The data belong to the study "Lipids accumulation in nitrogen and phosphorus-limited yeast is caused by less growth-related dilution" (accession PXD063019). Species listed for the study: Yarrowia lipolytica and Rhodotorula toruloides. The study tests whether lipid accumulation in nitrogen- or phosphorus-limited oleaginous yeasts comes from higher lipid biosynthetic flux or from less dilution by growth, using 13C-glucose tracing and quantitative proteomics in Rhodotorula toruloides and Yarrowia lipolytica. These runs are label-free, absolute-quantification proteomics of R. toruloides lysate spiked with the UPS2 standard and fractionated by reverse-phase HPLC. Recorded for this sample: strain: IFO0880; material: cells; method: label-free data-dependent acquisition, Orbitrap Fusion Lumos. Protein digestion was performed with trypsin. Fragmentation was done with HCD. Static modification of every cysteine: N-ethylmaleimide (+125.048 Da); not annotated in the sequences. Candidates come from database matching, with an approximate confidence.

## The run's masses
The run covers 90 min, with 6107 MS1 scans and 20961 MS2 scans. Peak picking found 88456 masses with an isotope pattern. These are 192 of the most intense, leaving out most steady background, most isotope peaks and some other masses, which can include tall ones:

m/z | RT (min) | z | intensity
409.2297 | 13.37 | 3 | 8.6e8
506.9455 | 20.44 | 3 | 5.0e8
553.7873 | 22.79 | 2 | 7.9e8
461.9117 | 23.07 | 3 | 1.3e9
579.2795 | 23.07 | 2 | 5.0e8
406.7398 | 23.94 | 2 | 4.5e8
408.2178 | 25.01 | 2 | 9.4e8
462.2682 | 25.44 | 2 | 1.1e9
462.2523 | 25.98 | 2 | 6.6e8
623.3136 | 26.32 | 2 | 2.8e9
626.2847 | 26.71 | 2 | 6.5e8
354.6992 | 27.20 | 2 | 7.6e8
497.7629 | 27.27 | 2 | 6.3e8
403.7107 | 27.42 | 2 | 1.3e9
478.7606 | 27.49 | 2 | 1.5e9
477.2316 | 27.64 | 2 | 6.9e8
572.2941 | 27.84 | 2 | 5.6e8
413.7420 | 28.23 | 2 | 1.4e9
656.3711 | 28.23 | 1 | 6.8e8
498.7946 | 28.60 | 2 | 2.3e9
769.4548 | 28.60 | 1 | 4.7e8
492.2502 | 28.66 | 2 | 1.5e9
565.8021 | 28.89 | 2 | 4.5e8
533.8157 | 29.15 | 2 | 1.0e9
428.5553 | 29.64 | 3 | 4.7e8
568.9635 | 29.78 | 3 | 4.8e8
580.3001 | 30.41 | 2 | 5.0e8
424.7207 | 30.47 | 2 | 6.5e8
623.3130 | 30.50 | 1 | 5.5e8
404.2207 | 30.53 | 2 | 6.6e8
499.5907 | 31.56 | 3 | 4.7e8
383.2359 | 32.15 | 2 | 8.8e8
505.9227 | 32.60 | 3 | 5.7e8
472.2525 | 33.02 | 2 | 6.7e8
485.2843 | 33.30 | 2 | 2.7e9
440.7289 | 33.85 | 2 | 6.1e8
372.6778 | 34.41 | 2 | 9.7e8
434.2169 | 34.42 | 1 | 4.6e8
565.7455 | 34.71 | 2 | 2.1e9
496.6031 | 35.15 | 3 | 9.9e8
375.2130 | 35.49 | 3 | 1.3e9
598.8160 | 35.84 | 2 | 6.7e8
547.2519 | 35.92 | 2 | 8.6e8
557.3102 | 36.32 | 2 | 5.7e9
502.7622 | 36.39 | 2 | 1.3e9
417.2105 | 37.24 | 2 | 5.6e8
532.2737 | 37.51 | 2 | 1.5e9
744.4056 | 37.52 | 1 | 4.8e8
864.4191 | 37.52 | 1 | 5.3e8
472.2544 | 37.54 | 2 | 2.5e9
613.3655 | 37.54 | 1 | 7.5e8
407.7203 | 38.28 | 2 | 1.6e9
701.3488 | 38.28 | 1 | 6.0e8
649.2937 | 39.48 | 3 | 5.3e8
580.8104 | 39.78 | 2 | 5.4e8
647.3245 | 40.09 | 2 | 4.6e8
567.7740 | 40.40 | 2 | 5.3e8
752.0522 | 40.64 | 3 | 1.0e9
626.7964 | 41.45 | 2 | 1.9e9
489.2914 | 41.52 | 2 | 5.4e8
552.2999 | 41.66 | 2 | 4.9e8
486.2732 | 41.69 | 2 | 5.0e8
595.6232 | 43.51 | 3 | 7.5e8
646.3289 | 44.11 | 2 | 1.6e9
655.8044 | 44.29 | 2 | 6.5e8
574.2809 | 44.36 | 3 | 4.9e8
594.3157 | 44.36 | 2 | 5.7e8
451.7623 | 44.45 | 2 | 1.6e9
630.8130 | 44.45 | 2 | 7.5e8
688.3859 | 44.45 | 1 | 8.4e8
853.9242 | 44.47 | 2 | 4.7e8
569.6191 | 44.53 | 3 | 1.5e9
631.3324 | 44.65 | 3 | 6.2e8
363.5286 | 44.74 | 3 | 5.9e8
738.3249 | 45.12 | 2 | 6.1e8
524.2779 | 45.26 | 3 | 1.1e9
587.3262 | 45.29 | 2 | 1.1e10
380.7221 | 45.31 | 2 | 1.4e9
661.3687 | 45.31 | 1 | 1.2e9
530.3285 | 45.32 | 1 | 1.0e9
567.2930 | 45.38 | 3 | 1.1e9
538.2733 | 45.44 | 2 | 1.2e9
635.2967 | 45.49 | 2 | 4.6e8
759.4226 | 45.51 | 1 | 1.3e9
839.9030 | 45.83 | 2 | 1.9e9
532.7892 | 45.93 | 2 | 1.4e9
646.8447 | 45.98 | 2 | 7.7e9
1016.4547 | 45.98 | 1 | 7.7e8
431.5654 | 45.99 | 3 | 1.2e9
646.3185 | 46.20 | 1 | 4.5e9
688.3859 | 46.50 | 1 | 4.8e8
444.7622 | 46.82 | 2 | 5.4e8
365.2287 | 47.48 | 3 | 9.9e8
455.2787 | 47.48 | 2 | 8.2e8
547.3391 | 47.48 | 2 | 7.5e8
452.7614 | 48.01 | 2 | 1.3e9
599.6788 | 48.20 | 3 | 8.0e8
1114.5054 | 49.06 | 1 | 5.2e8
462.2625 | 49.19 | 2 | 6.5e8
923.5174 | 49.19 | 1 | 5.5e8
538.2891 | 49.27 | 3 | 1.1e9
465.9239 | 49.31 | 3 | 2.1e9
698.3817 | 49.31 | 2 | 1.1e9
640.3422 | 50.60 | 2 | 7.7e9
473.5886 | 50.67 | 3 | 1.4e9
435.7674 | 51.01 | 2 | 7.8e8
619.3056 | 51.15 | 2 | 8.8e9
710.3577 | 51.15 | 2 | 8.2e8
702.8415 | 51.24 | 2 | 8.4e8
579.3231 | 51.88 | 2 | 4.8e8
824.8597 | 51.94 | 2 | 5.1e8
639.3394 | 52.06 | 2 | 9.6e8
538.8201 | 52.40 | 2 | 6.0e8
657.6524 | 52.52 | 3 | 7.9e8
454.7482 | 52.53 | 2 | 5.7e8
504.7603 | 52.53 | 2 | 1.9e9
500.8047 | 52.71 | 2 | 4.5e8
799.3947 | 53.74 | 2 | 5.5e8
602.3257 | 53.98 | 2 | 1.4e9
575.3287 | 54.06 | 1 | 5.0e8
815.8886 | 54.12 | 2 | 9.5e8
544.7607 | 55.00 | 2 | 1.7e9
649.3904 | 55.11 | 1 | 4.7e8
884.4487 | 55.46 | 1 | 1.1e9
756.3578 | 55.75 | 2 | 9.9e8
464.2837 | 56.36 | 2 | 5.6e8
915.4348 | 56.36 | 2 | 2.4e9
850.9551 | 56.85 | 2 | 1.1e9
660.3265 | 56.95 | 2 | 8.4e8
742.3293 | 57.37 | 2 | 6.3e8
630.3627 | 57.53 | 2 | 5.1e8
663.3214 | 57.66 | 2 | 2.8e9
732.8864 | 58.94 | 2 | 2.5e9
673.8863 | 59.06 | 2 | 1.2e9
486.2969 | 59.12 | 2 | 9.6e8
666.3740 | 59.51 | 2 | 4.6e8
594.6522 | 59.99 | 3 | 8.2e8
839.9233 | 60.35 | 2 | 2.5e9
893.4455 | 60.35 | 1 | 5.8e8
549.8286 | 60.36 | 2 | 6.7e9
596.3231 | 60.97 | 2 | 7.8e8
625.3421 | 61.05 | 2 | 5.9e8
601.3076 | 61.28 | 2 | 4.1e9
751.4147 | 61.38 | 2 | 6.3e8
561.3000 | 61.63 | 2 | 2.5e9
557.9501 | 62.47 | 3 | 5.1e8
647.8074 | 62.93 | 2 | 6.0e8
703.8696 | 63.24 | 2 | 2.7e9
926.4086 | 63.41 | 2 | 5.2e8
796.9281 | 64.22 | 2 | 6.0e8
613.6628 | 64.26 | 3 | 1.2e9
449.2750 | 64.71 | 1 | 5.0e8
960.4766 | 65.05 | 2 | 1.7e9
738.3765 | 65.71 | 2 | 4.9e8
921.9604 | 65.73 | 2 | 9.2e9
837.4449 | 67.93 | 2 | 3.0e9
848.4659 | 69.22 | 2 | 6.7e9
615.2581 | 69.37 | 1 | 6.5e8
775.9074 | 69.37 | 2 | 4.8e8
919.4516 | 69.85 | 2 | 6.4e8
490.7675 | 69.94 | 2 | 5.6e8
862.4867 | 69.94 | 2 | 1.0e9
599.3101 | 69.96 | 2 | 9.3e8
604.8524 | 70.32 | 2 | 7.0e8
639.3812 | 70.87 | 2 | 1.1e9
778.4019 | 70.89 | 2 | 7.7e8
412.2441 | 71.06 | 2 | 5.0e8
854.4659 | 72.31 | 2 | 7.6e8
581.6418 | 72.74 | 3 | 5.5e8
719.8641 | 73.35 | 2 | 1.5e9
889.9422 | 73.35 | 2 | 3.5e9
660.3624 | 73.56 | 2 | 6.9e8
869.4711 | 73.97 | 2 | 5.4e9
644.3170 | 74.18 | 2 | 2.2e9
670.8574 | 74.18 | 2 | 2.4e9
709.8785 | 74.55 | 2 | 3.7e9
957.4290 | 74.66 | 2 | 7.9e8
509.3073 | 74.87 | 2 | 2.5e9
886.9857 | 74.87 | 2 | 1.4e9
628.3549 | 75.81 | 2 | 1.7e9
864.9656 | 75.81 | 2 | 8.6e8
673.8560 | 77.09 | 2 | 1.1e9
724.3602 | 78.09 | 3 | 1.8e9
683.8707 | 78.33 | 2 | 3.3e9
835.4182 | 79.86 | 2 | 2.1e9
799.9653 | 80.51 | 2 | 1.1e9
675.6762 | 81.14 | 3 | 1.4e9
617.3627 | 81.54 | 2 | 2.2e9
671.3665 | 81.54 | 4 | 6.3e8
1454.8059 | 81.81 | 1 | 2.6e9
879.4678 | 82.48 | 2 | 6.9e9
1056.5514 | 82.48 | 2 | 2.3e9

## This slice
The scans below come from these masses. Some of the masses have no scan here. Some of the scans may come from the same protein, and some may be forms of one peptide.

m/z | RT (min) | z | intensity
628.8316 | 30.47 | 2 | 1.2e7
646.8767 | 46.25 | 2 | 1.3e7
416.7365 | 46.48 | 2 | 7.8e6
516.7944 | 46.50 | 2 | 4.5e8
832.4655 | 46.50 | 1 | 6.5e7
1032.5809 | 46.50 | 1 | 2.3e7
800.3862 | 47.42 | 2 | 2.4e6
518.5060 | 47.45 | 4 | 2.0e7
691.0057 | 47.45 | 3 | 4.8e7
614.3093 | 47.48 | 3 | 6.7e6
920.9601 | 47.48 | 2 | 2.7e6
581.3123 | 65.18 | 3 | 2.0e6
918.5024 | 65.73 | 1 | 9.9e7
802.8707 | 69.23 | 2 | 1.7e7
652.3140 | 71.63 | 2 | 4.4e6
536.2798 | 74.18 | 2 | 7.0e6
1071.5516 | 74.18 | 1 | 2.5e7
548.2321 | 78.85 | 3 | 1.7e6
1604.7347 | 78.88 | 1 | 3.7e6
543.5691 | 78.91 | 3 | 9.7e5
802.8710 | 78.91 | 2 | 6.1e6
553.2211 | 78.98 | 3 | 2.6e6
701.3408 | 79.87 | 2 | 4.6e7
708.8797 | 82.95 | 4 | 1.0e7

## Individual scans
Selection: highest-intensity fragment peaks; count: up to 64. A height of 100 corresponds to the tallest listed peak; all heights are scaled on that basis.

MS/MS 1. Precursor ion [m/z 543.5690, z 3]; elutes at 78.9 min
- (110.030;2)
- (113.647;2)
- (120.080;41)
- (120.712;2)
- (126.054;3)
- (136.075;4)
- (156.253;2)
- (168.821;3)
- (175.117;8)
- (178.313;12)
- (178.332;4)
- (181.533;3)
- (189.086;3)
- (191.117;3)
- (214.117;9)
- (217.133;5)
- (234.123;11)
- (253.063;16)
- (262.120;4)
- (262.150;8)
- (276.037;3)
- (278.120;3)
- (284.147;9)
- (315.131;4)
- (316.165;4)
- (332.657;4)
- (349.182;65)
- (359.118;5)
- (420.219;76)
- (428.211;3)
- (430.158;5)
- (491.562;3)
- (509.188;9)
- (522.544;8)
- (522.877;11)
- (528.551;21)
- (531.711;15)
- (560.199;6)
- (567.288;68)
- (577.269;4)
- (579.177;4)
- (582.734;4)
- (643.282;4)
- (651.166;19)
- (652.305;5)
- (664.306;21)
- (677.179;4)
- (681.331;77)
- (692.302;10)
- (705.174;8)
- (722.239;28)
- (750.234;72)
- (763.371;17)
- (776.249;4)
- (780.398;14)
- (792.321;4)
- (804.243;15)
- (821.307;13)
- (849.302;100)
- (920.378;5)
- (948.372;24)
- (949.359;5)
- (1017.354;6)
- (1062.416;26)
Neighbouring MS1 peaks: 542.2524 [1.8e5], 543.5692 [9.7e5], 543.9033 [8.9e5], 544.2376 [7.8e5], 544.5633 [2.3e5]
Peak labels: y(1) +R = 175.117 | y(2) +S = 262.150 | y(3) +S = 349.182 | y(4) +A = 420.219 | y(5) +F = 567.288 | y(5)^2 = 284.147 | y(6) +N = 681.331 | y(7) +V = 780.398 | b(5) = 651.166 | b(6) +V = 750.234 | b(7) +V = 849.302 | b(8) +V = 948.372 | b(9) +N = 1062.416 | y(6)-NH3 = 664.306 | y(6)-NH3^2 = 332.657 | y(7)-NH3 = 763.371 | y(12)-H2O^2 = 643.282 | y(13)-NH3^2 = 692.302 | a(6) = 722.239 | a(7) = 821.307 | a(8) = 920.378 | internal-VN = 214.117 | internal-NF-CO = 234.123 | internal-NF = 262.120 | Imm-F = 120.080
Top candidate: CPDADVVVNFASSR, carrying an aluminium ion in place of three protons (+23.958 Da) at an undetermined site
Confidence: 0.90

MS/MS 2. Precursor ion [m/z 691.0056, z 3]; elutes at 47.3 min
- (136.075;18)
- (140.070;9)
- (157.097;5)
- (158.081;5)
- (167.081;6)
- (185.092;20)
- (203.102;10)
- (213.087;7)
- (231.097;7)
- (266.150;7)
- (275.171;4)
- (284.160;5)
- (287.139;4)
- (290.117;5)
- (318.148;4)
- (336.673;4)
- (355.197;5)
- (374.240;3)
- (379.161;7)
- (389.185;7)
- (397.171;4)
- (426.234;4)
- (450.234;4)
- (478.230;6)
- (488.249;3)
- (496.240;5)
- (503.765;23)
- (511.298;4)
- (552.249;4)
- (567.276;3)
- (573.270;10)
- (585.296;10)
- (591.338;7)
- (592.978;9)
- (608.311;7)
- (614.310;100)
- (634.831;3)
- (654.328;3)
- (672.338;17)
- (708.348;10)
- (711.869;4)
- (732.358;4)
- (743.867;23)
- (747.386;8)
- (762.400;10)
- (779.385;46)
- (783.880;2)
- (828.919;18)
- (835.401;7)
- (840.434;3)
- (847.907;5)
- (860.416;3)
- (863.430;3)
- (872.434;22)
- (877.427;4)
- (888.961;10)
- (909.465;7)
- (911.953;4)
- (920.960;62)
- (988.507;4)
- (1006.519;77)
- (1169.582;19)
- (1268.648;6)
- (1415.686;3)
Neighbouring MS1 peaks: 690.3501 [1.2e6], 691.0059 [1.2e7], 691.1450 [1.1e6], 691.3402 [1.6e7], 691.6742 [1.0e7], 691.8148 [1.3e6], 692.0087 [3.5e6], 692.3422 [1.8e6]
Peak labels: y(2) +QK = 275.171 | y(3) +V = 374.240 | y(4) +H = 511.298 | y(7) +GGH = 762.400 | y(8) +F = 909.465 | y(9) +P = 1006.519 | y(9)^2 = 503.765 | y(10) +Y = 1169.582 | y(11) +V = 1268.648 | y(11)^2 = 634.831 | y(12) +M(ox) = 1415.686 | y(12)^2 = 708.348 | y(13)^2 +A = 743.867 | y(14)^2 +A = 779.385 | y(15)^2 +V = 828.919 | y(16)^2 +S = 872.434 | y(17)^2 +P = 920.960 | y(17)^3 = 614.310 | b(2) +ET = 231.097 | y(13)-CH4SO^2 = 711.869 | y(14)-CH4SO^2 = 747.386 | y(16)-CH4SO^2 = 840.434 | y(16)-H2O^2 = 863.430 | y(17)-CH4SO^2 = 888.961 | y(17)-H2O^2 = 911.953 | b(2)-H2O = 213.087 | b(4)-H2O = 397.171 | b(5)-H2O = 496.240 | b(6)-H2O = 567.276 | a(2) = 203.102 | internal-PS-CO = 157.097 | internal-PS-H2O = 167.081 | internal-PS = 185.092 | internal-PSV-H2O = 266.150 | internal-PSV = 284.160 | internal-AAM(ox) = 290.117 | internal-AM(ox)V = 318.148 | internal-PSVA = 355.197 | internal-VAAM(ox) = 389.185 | internal-PSVAA = 426.234 | internal-PSVAAM(ox) = 573.270 | Imm-Y = 136.075
Top candidate: ETPSVAAM(ox)VYPFGGHHVQK
Confidence: 0.99

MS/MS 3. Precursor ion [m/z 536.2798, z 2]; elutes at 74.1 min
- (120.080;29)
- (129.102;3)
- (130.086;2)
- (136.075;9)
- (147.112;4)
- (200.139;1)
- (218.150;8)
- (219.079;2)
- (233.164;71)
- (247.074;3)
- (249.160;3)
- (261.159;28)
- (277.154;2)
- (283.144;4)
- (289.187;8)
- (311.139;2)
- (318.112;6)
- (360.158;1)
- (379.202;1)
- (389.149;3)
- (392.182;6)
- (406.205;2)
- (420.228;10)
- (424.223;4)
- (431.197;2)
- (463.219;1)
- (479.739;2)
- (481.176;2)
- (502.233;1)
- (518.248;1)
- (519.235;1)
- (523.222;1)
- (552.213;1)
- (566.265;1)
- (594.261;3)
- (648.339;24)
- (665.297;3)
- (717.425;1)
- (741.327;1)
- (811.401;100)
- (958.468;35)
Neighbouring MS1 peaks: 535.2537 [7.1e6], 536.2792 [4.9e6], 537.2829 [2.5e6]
Peak labels: y(1) +K = 147.112 | y(2) +A = 218.150 | y(3) +A = 289.187 | y(4) +M = 420.228 | y(6) +LD = 648.339 | y(7) +Y = 811.401 | y(7)^2 = 406.205 | y(8) +F = 958.468 | y(8)^2 = 479.739 | b(2) +IF = 261.159 | b(3) +Y = 424.223 | y(1)-H2O = 129.102 | y(1)-NH3 = 130.086 | y(2)-H2O = 200.139 | a(2) = 233.164 | internal-DM-CO = 219.079 | internal-DM = 247.074 | internal-YL-CO = 249.160 | internal-YL = 277.154 | internal-FY-CO = 283.144 | internal-FY = 311.139 | internal-DMA = 318.112 | internal-LDM = 360.158 | internal-DMAA = 389.149 | internal-YLD = 392.182 | internal-LDMA = 431.197 | internal-YLDM = 523.222 | Imm-F = 120.080 | Imm-Y = 136.075
Top candidate: IFYLDMAAK
Confidence: 0.99

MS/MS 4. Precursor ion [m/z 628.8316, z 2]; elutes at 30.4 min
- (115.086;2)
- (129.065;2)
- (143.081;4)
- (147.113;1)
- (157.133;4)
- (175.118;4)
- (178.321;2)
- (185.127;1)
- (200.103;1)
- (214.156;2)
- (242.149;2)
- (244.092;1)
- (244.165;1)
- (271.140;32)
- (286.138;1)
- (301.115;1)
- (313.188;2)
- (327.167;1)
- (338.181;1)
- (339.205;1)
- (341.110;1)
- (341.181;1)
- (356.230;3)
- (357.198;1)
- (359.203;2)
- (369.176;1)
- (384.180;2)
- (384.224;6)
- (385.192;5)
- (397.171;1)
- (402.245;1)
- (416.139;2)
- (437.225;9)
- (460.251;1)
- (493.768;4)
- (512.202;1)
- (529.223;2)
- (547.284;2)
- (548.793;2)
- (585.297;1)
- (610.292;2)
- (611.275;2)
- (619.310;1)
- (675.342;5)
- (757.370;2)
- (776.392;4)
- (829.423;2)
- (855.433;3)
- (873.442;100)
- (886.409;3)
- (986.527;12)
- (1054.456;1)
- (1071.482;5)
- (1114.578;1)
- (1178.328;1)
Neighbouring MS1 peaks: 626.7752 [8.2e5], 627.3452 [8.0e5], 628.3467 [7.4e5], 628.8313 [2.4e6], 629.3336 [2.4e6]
Peak labels: y(1) +R = 175.118 | y(3) +PS = 359.203 | y(4) +T = 460.251 | y(5) +S = 547.284 | y(7) +GA = 675.342 | y(8) +T = 776.392 | y(9) +P = 873.442 | y(9)^2 = 437.225 | y(10) +L = 986.527 | y(10)^2 = 493.768 | y(11) +Q = 1114.578 | b(2) +AA = 143.081 | b(3) +Q = 271.140 | b(4) +L = 384.224 | y(9)-H2O = 855.433 | y(11)-H2O^2 = 548.793 | a(2) = 115.086 | a(4) = 356.230 | internal-GA = 129.065 | internal-AQ = 200.103 | internal-QL-CO = 214.156 | internal-QL = 242.149 | internal-STP = 286.138 | internal-AQL = 313.188 | internal-PTGA = 327.167 | internal-QLP = 339.205
Top candidate: AAQLPTGASTPSR
Confidence: 0.99

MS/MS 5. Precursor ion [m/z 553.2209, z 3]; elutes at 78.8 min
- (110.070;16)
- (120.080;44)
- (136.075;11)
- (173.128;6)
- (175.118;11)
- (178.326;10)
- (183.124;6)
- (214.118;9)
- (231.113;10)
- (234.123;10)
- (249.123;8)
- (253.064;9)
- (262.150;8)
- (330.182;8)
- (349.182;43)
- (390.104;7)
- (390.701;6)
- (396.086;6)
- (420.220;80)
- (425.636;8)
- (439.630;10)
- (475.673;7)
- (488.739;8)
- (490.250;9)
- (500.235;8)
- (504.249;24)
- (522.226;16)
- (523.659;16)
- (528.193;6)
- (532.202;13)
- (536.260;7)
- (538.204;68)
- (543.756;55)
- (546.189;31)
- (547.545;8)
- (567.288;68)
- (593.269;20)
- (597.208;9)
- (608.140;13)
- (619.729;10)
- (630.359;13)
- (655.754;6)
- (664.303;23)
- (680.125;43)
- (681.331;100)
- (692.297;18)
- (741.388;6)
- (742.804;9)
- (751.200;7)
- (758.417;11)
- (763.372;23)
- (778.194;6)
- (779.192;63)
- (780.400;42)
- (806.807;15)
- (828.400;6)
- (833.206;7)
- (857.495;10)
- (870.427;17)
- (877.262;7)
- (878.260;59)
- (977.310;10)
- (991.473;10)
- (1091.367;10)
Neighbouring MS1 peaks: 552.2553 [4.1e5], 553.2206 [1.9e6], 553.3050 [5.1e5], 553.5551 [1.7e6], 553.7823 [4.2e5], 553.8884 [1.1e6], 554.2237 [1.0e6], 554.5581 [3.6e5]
Relative to scan 1, this peptide measures about 28.96 Da heavier. Shared peaks include that scan's y(1), y(2), y(3), y(4), y(5), y(6) and y(7). Shifted by that mass: scan 1's b(5) to 680.125, b(6) to 779.192, b(7) to 878.260, b(9) to 1091.367.
Peak labels: y(1) +R = 175.118 | y(2) +S = 262.150 | y(3) +S = 349.182 | y(4) +A = 420.220 | y(5) +F = 567.288 | y(6) +N = 681.331 | y(7) +V = 780.400 | y(7)^2 = 390.701 | b(5) = 680.125 | b(6) +V = 779.192 | b(7) +V = 878.260 | b(9) +VN = 1091.367 | y(6)-NH3 = 664.303 | y(7)-NH3 = 763.372 | precursor-NH3^3 = 547.545 | internal-VN = 214.118 | Imm-F = 120.080
Top candidate: CPDADVVVNFASSR with an iron(III) ion in place of three protons (+52.911 Da) (unlocalised)
Confidence: 0.90

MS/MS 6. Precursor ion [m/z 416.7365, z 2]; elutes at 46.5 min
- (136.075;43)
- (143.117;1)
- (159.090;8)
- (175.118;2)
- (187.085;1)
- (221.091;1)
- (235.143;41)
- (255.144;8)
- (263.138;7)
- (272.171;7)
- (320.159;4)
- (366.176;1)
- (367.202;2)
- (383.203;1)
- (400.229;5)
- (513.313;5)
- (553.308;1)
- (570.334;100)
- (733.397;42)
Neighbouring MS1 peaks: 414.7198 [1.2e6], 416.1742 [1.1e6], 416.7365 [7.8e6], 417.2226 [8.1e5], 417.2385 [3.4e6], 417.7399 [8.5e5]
Peak labels: y(1) +R = 175.118 | y(2) +P = 272.171 | y(3) +Q = 400.229 | y(4) +L = 513.313 | y(5) +G = 570.334 | y(6) +Y = 733.397 | y(6)^2 = 367.202 | b(2) +VY = 263.138 | b(3) +G = 320.159 | y(2)-NH3 = 255.144 | y(3)-NH3 = 383.203 | y(5)-NH3 = 553.308 | a(2) = 235.143 | internal-YG = 221.091 | Imm-Y = 136.075
Top candidate: VYGLQPR
Confidence: 0.99

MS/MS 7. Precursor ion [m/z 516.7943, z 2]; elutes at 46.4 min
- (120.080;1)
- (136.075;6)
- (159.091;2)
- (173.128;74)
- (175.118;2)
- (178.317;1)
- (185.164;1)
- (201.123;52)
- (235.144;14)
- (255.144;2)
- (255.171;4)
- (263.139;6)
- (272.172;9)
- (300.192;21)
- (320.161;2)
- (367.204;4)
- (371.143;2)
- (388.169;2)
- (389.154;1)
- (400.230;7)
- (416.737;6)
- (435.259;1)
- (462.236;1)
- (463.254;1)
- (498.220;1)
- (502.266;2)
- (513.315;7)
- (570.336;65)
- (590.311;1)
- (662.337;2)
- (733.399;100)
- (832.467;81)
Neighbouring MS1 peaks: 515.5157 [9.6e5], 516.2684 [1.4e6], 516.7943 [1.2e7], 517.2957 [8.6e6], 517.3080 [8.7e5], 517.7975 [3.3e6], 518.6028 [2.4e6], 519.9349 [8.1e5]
Against scan 6, this peptide measures about 200.12 Da heavier. The two peak together, so the shorter may have broken off the longer in the ion source. Shared peaks include scan 6's y(1), y(2), y(3), y(4), y(5), y(6) and y(6)^2. Shifted by that mass: that scan's b(2) to 463.254 (b(4) here).
Peak labels: y(1) +R = 175.118 | y(2) +P = 272.172 | y(3) +Q = 400.230 | y(4) +L = 513.315 | y(5) +G = 570.336 | y(6) +Y = 733.399 | y(6)^2 = 367.204 | y(7) +V = 832.467 | y(7)^2 = 416.737 | b(2) +SI = 201.123 | b(3) +V = 300.192 | b(4) +Y = 463.254 | y(2)-NH3 = 255.144 | b(5)-H2O = 502.266 | a(2) = 173.128 | a(4) = 435.259 | internal-VY-CO = 235.144 | internal-VY = 263.139 | internal-VYG = 320.161 | internal-YGLQ = 462.236 | Imm-Y = 136.075
Top candidate: SIVYGLQPR
Confidence: 0.99

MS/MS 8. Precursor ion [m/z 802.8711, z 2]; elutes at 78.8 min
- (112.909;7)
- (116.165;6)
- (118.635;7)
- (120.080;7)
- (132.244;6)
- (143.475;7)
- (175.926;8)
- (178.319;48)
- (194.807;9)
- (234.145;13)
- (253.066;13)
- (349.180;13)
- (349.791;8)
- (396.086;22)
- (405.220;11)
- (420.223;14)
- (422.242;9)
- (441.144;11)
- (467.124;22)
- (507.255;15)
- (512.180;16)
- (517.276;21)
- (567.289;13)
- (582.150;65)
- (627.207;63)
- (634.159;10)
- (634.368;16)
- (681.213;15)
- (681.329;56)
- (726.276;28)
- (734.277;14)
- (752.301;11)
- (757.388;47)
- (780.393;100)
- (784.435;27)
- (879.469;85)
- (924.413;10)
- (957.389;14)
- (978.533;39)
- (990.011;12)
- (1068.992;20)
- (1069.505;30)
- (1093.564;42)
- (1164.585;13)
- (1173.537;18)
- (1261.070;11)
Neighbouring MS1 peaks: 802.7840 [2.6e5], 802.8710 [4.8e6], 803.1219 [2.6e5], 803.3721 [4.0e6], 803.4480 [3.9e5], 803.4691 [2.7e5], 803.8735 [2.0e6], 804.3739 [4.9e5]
Relative to scan 1, the neutral mass is about 23.96 Da lighter. Recurring here: that scan's y(3), y(4), y(5), y(6) and y(7). Shifted by that mass: that scan's b(5) to 627.207, b(6) to 726.276, b(8) to 924.413.
Peak labels: y(3) +SSR = 349.180 | y(4) +A = 420.223 | y(5) +F = 567.289 | y(6) +N = 681.329 | y(7) +V = 780.393 | y(8) +V = 879.469 | y(9) +V = 978.533 | y(10) +D = 1093.564 | y(11) +A = 1164.585 | b(3) +CPD = 441.144 | b(4) +A = 512.180 | b(5) +D = 627.207 | b(6) +V = 726.276 | b(8) +VV = 924.413 | Imm-F = 120.080
Top candidate: CPDADVVVNFASSR
Confidence: 0.99

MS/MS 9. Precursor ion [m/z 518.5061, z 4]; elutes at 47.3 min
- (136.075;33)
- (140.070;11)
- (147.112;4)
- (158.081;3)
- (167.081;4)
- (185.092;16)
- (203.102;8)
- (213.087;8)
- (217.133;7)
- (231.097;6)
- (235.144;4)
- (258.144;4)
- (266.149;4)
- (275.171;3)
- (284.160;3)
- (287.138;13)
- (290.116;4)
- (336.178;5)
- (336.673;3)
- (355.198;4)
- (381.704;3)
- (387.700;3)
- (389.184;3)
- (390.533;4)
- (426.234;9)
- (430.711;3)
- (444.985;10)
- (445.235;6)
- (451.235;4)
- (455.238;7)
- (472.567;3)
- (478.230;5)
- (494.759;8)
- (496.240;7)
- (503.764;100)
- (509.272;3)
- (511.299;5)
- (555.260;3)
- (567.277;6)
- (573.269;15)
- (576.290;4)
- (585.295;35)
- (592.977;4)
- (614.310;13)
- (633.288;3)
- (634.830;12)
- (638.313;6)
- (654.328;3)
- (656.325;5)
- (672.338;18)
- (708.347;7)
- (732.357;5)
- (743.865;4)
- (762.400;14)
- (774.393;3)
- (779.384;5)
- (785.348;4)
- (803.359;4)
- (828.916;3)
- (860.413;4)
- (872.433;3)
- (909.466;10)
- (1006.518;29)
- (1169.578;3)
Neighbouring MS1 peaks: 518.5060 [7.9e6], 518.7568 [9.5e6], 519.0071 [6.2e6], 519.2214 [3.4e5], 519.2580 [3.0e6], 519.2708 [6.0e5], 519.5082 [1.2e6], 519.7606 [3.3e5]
The same neutral mass as scan 2, at another charge and at about the same time. The peaks in common include scan 2's y(10), y(11)^2, y(12)^2, y(13)^2, y(14)^2, y(15)^2, y(16)^2 and y(17)^3.
Peak labels: y(1) +K = 147.112 | y(2) +Q = 275.171 | y(4) +HV = 511.299 | y(7) +GGH = 762.400 | y(7)^2 = 381.704 | y(8) +F = 909.466 | y(8)^2 = 455.238 | y(9) +P = 1006.518 | y(9)^2 = 503.764 | y(9)^3 = 336.178 | y(10) +Y = 1169.578 | y(10)^3 = 390.533 | y(11)^2 +V = 634.830 | y(12)^2 +M(ox) = 708.347 | y(12)^3 = 472.567 | y(13)^2 +A = 743.865 | y(14)^2 +A = 779.384 | y(15)^2 +V = 828.916 | y(16)^2 +S = 872.433 | y(17)^3 +P = 614.310 | b(2) +ET = 231.097 | b(7) = 656.325 | b(8) +M(ox) = 803.359 | y(2)-NH3 = 258.144 | b(2)-H2O = 213.087 | b(6)-H2O = 567.277 | b(7)-H2O = 638.313 | b(8)-H2O = 785.348 | a(2) = 203.102 | internal-PS-H2O = 167.081 | internal-PS = 185.092 | internal-PSV-H2O = 266.149 | internal-PSV = 284.160 | internal-AAM(ox) = 290.116 | internal-PSVA = 355.198 | internal-VAAM(ox) = 389.184 | internal-PSVAA = 426.234 | internal-PSVAAM(ox) = 573.269 | internal-PFGGHH = 633.288 | Imm-Y = 136.075
Top candidate: ETPSVAAM(ox)VYPFGGHHVQK
Confidence: 0.99

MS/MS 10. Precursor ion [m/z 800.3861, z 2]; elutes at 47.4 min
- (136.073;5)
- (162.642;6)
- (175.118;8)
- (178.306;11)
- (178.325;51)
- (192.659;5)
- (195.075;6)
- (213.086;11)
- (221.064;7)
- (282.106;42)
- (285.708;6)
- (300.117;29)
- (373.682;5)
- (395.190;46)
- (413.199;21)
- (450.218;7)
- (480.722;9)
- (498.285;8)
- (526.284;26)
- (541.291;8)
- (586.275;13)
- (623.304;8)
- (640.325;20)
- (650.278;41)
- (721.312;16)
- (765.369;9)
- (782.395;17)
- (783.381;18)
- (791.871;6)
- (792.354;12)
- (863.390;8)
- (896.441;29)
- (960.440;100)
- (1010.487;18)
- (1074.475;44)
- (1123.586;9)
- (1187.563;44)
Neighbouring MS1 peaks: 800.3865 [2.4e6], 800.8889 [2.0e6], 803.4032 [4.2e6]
Peak labels: y(6) = 650.278 | y(7) +A = 721.312 | y(8) +A = 792.354 | y(9) +A = 863.390 | y(10) +P = 960.440 | y(10)^2 = 480.722 | y(11) +N = 1074.475 | y(12) +I = 1187.563 | b(2) +DP = 213.086 | b(3) +S = 300.117 | b(4) +I = 413.199 | b(5) +I = 526.284 | b(6) +N = 640.325 | y(6)-CH4SO = 586.275 | y(10)-CH4SO = 896.441 | y(11)-CH4SO = 1010.487 | b(2)-H2O = 195.075 | b(3)-H2O = 282.106 | b(4)-H2O = 395.190 | b(6)-NH3 = 623.304 | precursor-NH3^2 = 791.871
Top candidate: DPSIINPAAAPM(ox)SN(deam)GK
Confidence: 0.80

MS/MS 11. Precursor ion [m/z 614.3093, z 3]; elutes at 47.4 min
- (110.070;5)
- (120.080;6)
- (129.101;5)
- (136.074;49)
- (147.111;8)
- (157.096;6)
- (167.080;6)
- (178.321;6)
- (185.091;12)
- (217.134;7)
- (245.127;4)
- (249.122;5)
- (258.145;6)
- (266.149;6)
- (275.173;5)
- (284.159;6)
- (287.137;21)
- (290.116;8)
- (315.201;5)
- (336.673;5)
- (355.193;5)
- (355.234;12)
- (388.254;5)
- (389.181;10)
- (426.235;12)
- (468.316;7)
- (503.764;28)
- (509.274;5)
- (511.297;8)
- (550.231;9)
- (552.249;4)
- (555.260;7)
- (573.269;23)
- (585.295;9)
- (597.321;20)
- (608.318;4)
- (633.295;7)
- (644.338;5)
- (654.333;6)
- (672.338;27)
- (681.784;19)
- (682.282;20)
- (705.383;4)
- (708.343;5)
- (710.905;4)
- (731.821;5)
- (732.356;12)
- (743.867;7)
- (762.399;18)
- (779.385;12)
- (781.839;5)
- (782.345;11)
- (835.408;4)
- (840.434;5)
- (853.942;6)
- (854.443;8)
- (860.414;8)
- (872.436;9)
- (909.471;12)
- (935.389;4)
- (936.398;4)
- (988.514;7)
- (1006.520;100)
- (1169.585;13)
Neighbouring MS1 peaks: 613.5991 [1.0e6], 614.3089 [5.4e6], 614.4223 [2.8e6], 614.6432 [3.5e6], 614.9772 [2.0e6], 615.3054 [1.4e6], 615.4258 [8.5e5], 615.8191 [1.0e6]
Relative to scan 2, the neutral mass is about 230.09 Da lighter. The two peak together, so the shorter may have broken off the longer in the ion source. Recurring here: that scan's y(8), y(9), y(9)^2, y(10), y(12)^2, y(13)^2, y(14)^2 and y(16)^2.
Peak labels: y(1) +K = 147.111 | y(2) +Q = 275.173 | y(4) +HV = 511.297 | y(6) +GH = 705.383 | y(7) +G = 762.399 | y(8) +F = 909.471 | y(9) +P = 1006.520 | y(9)^2 = 503.764 | y(10) +Y = 1169.585 | y(10)^2 = 585.295 | y(12)^2 +M(ox)V = 708.343 | y(13)^2 +A = 743.867 | y(14)^2 +A = 779.385 | y(16)^2 +SV = 872.436 | b(2) +PS = 185.091 | b(3) +V = 284.159 | b(4) +A = 355.193 | b(5) +A = 426.235 | b(6) +M(ox) = 573.269 | b(7) +V = 672.338 | b(8) +Y = 835.408 | y(1)-H2O = 129.101 | y(2)-NH3 = 258.145 | y(16)-CH4SO^2 = 840.434 | b(2)-H2O = 167.080 | b(3)-H2O = 266.149 | b(6)-CH4SO = 509.274 | b(6)-H2O = 555.260 | b(7)-H2O = 654.333 | a(2) = 157.096 | internal-PF-CO = 217.134 | internal-PF = 245.127 | internal-AAM(ox) = 290.116 | Imm-H = 110.070 | Imm-F = 120.080 | Imm-Y = 136.074
Top candidate: PSVAAM(ox)VYPFGGHHVQK
Confidence: 0.99

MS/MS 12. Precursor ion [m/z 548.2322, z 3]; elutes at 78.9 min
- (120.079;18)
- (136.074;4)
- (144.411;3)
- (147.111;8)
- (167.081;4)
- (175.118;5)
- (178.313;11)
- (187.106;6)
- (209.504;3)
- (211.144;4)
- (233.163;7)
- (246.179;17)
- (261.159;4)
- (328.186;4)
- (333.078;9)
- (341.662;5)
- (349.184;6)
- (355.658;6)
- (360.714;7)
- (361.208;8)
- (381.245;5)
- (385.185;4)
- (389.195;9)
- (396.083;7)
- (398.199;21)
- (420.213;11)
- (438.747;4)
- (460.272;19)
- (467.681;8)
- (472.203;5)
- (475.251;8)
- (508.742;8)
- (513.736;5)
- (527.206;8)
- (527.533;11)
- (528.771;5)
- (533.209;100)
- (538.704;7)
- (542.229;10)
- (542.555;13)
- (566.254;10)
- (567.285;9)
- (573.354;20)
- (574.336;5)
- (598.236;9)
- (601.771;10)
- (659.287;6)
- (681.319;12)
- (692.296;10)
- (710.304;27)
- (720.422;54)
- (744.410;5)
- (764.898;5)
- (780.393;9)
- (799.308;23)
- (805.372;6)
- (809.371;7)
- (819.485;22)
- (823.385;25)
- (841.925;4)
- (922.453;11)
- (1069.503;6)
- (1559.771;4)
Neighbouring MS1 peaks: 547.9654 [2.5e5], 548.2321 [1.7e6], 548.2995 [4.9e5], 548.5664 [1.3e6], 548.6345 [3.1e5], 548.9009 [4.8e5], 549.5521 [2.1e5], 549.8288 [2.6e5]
Against scan 8, this peptide measures about 37.95 Da heavier. The peaks in common include that scan's y(3), y(4), y(5), y(6) and y(7).
Peak labels: y(1) +R = 175.118 | y(3) +SS = 349.184 | y(4) +A = 420.213 | y(5) +F = 567.285 | y(6) +N = 681.319 | y(7) +V = 780.393 | y(10)^2 +D(ca)VV = 566.254 | y(11)^2 +A = 601.771 | y(12)^2 +D = 659.287 | precursor-H2O^3 = 542.229 | precursor-NH3^3 = 542.555 | Imm-F = 120.079
Top candidate: CPDADVVVNFASSR, carrying a calcium ion in place of two protons (+37.947 Da) at an undetermined site
Confidence: 0.75

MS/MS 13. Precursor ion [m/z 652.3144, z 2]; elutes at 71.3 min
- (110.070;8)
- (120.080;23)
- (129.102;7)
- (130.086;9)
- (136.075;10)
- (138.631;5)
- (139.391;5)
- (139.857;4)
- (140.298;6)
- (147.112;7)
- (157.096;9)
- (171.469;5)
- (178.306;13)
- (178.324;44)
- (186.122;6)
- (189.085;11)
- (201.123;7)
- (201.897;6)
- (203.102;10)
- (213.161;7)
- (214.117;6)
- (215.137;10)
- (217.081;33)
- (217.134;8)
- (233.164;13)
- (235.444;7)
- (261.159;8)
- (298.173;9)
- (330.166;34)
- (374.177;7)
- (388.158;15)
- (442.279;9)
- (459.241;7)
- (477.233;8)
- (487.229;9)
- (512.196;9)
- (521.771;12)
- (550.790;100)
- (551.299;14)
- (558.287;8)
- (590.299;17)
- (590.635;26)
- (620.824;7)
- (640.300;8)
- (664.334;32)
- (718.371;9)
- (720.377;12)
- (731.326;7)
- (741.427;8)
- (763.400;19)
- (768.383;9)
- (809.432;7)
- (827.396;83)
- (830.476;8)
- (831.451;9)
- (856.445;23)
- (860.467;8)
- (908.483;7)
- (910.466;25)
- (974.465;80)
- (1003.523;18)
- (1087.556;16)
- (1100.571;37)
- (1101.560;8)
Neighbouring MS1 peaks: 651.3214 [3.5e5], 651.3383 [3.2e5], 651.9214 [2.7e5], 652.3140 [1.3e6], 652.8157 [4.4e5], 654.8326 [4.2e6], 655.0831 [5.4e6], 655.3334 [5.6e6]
Peak labels: y(1) +K = 147.112 | y(6) = 664.334 | y(7) +Y = 827.396 | y(8) +F = 974.465 | y(9) +I = 1087.556 | b(2) +TD = 217.081 | b(3) +I = 330.166 | b(4) +F = 477.233 | b(5) +Y = 640.300 | y(1)-H2O = 129.102 | y(1)-NH3 = 130.086 | y(2)-NH3 = 201.123 | y(7)-CH4SO = 763.400 | y(8)-CH4SO = 910.466 | a(2) = 189.085 | Imm-F = 120.080 | Imm-Y = 136.075
Top candidate: TDIFYLDM(ox)AAK
Confidence: 0.99

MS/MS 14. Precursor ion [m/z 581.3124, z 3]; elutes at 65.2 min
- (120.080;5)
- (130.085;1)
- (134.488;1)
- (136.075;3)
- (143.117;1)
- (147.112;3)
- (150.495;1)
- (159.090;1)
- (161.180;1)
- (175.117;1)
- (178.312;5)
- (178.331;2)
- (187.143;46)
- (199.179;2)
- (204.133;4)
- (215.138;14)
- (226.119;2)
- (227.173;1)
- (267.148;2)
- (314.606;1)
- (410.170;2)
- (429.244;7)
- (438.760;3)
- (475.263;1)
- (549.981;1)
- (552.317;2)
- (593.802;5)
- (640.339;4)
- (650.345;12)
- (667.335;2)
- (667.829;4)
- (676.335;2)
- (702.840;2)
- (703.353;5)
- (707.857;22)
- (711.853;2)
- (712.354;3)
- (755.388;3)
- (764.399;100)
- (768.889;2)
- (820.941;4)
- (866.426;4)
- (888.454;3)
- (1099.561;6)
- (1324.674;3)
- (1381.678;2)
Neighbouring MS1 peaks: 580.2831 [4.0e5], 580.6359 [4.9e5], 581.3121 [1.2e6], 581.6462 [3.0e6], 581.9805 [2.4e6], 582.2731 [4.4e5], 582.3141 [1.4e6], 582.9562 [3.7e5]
Peak labels: y(1) +K = 147.112 | y(2) +G = 204.133 | y(4) +PQ = 429.244 | y(6) +PN = 640.339 | y(11)^2 = 593.802 | y(12)^2 +L = 650.345 | y(13)^2 +D = 707.857 | y(14)^2 +L = 764.399 | y(15)^2 +I = 820.941 | b(2) +TI = 215.138 | y(1)-NH3 = 130.085 | y(14)-H2O^2 = 755.388 | a(2) = 187.143 | internal-IL-CO = 199.179 | internal-PQ = 226.119 | internal-IL = 227.173
Top candidate: TILDLMTRGTPNPQGK
Confidence: 0.99

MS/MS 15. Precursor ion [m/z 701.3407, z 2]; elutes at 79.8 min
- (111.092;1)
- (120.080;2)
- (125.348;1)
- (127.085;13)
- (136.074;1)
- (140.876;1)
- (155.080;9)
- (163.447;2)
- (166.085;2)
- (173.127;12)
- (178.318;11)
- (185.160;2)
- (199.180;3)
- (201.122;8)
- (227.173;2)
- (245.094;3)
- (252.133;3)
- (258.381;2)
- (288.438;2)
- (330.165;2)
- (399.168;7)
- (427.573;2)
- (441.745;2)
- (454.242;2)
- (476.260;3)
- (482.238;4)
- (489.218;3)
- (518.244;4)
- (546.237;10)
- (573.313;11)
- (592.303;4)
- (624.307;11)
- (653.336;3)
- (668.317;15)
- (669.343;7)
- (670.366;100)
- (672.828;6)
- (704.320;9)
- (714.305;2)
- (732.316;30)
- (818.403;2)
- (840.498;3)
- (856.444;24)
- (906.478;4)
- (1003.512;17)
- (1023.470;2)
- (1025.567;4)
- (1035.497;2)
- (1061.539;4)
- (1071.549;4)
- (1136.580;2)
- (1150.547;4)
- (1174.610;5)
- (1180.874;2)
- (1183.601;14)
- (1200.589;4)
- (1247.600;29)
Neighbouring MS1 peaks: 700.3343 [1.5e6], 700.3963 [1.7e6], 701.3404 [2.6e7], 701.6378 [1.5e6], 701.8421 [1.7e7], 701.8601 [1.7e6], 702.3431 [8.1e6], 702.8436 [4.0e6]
Peak labels: y(4) = 476.260 | y(5) +P = 573.313 | y(6) +P = 670.366 | y(7) +W = 856.444 | y(8) +F = 1003.512 | y(9) +M(ox) = 1150.547 | y(10) +P = 1247.600 | y(10)^2 = 624.307 | y(11)^2 +P = 672.828 | b(2) +GP = 155.080 | b(3) +P = 252.133 | b(4) +M(ox) = 399.168 | b(5) +F = 546.237 | b(6) +W = 732.316 | b(9) +PPP = 1023.470 | y(6)-NH3 = 653.336 | y(10)-CH4SO = 1183.601 | y(10)-CH4SO^2 = 592.303 | b(5)-CH4SO = 482.238 | b(6)-CH4SO = 668.317 | b(6)-H2O = 714.305 | a(2) = 127.085 | a(5) = 518.244 | a(6) = 704.320 | precursor-CH4SO^2 = 669.343 | internal-PM(ox) = 245.094 | internal-PPM(ox)F = 489.218 | Imm-F = 120.080
Top candidate: GPPM(ox)FWPPPFGR
Confidence: 0.99

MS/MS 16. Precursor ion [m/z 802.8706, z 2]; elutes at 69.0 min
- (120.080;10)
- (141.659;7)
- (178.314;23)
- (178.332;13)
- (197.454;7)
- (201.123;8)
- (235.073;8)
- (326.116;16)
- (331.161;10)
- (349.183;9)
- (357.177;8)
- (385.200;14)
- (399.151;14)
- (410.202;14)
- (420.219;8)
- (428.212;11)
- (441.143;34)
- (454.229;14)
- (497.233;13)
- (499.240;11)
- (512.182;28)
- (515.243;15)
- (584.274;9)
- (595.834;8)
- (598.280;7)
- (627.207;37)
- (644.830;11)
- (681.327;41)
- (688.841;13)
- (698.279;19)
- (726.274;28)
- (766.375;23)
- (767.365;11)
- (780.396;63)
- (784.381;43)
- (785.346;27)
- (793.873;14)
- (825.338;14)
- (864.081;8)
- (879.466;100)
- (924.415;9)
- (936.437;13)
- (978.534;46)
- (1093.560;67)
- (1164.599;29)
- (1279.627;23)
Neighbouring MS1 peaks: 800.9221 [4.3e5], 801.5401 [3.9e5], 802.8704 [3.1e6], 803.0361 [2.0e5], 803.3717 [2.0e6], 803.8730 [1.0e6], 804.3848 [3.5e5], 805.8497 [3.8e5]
The same precursor as scan 8, but 10 min earlier. The peaks in common include that scan's y(3), y(4), y(6), y(7), y(8), y(9), y(10) and y(11).
Peak labels: y(3) +SSR = 349.183 | y(4) +A = 420.219 | y(6) +NF = 681.327 | y(7) +V = 780.396 | y(8) +V = 879.466 | y(9) +V = 978.534 | y(10) +D = 1093.560 | y(11) +A = 1164.599 | y(12) +D = 1279.627 | y(13)^2 +P = 688.841 | b(2) +CP = 326.116 | b(3) +D = 441.143 | b(4) +A = 512.182 | b(5) +D = 627.207 | b(6) +V = 726.274 | b(7) +V = 825.338 | b(8) +V = 924.415 | a(6) = 698.279 | internal-PDAD = 399.151 | Imm-F = 120.080
Top candidate: CPDADVVVNFASSR
Confidence: 0.99

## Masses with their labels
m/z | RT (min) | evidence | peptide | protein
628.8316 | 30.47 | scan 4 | AAQLPTGASTPSR | ATP-citrate synthase (A0A0K3CJ29)
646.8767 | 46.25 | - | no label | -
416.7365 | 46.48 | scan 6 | VYGLQPR | ATP-citrate synthase (A0A0K3CJ29)
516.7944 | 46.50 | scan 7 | SIVYGLQPR | ATP-citrate synthase (A0A0K3CJ29)
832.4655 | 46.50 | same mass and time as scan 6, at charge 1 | VYGLQPR | ATP-citrate synthase (A0A0K3CJ29)
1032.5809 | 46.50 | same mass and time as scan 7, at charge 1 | SIVYGLQPR | ATP-citrate synthase (A0A0K3CJ29)
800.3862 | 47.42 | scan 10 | DPSIINPAAAPM(ox)SN(deam)GK (uncertain) | ATP-citrate synthase (A0A0K3CJ29), if the peptide is right
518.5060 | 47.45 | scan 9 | ETPSVAAM(ox)VYPFGGHHVQK | ATP-citrate synthase (A0A0K3CJ29)
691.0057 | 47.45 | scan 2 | ETPSVAAM(ox)VYPFGGHHVQK | ATP-citrate synthase (A0A0K3CJ29)
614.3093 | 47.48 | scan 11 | PSVAAM(ox)VYPFGGHHVQK | ATP-citrate synthase (A0A0K3CJ29)
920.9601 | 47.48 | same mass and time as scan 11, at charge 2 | PSVAAM(ox)VYPFGGHHVQK | ATP-citrate synthase (A0A0K3CJ29)
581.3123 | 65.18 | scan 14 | TILDLMTRGTPNPQGK | ATP-citrate synthase (A0A0K3CJ29)
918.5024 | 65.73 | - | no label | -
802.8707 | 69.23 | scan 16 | CPDADVVVNFASSR | ATP-citrate synthase (A0A0K3CJ29)
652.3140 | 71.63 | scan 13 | TDIFYLDM(ox)AAK | ATP-citrate synthase (A0A0K3CJ29)
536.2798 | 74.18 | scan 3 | IFYLDMAAK | ATP-citrate synthase (A0A0K3CJ29)
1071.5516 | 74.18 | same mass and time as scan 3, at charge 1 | IFYLDMAAK | ATP-citrate synthase (A0A0K3CJ29)
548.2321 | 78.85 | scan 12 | CPDADVVVNFASSR + a calcium ion in place of two protons (+37.947 Da) (site open) (uncertain) | ATP-citrate synthase (A0A0K3CJ29), if the peptide is right
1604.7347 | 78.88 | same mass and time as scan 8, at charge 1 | CPDADVVVNFASSR | ATP-citrate synthase (A0A0K3CJ29)
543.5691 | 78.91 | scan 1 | CPDADVVVNFASSR plus an aluminium ion in place of three protons (+23.958 Da), site not determined | ATP-citrate synthase (A0A0K3CJ29)
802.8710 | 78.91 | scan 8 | CPDADVVVNFASSR | ATP-citrate synthase (A0A0K3CJ29)
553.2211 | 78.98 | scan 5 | CPDADVVVNFASSR, carrying an iron(III) ion in place of three protons (+52.911 Da) at an undetermined site | ATP-citrate synthase (A0A0K3CJ29)
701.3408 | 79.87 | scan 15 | GPPM(ox)FWPPPFGR | ATP-citrate synthase (A0A0K3CJ29)
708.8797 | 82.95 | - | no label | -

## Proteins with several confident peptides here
- Scans 1, 2, 3, 4, 5, 6, 7, 8, 9, 11, 13, 14, 15 and 16: 10 peptides of ATP-citrate synthase (FGENESH: predicted gene_11.31, A0A0K3CJ29). These scans cover residues 232-242, 281-292, 370-385, 504-516, 549-557, 572-590 and 613-626 of its 1157 residues. Scans 10 and 12 may belong here too.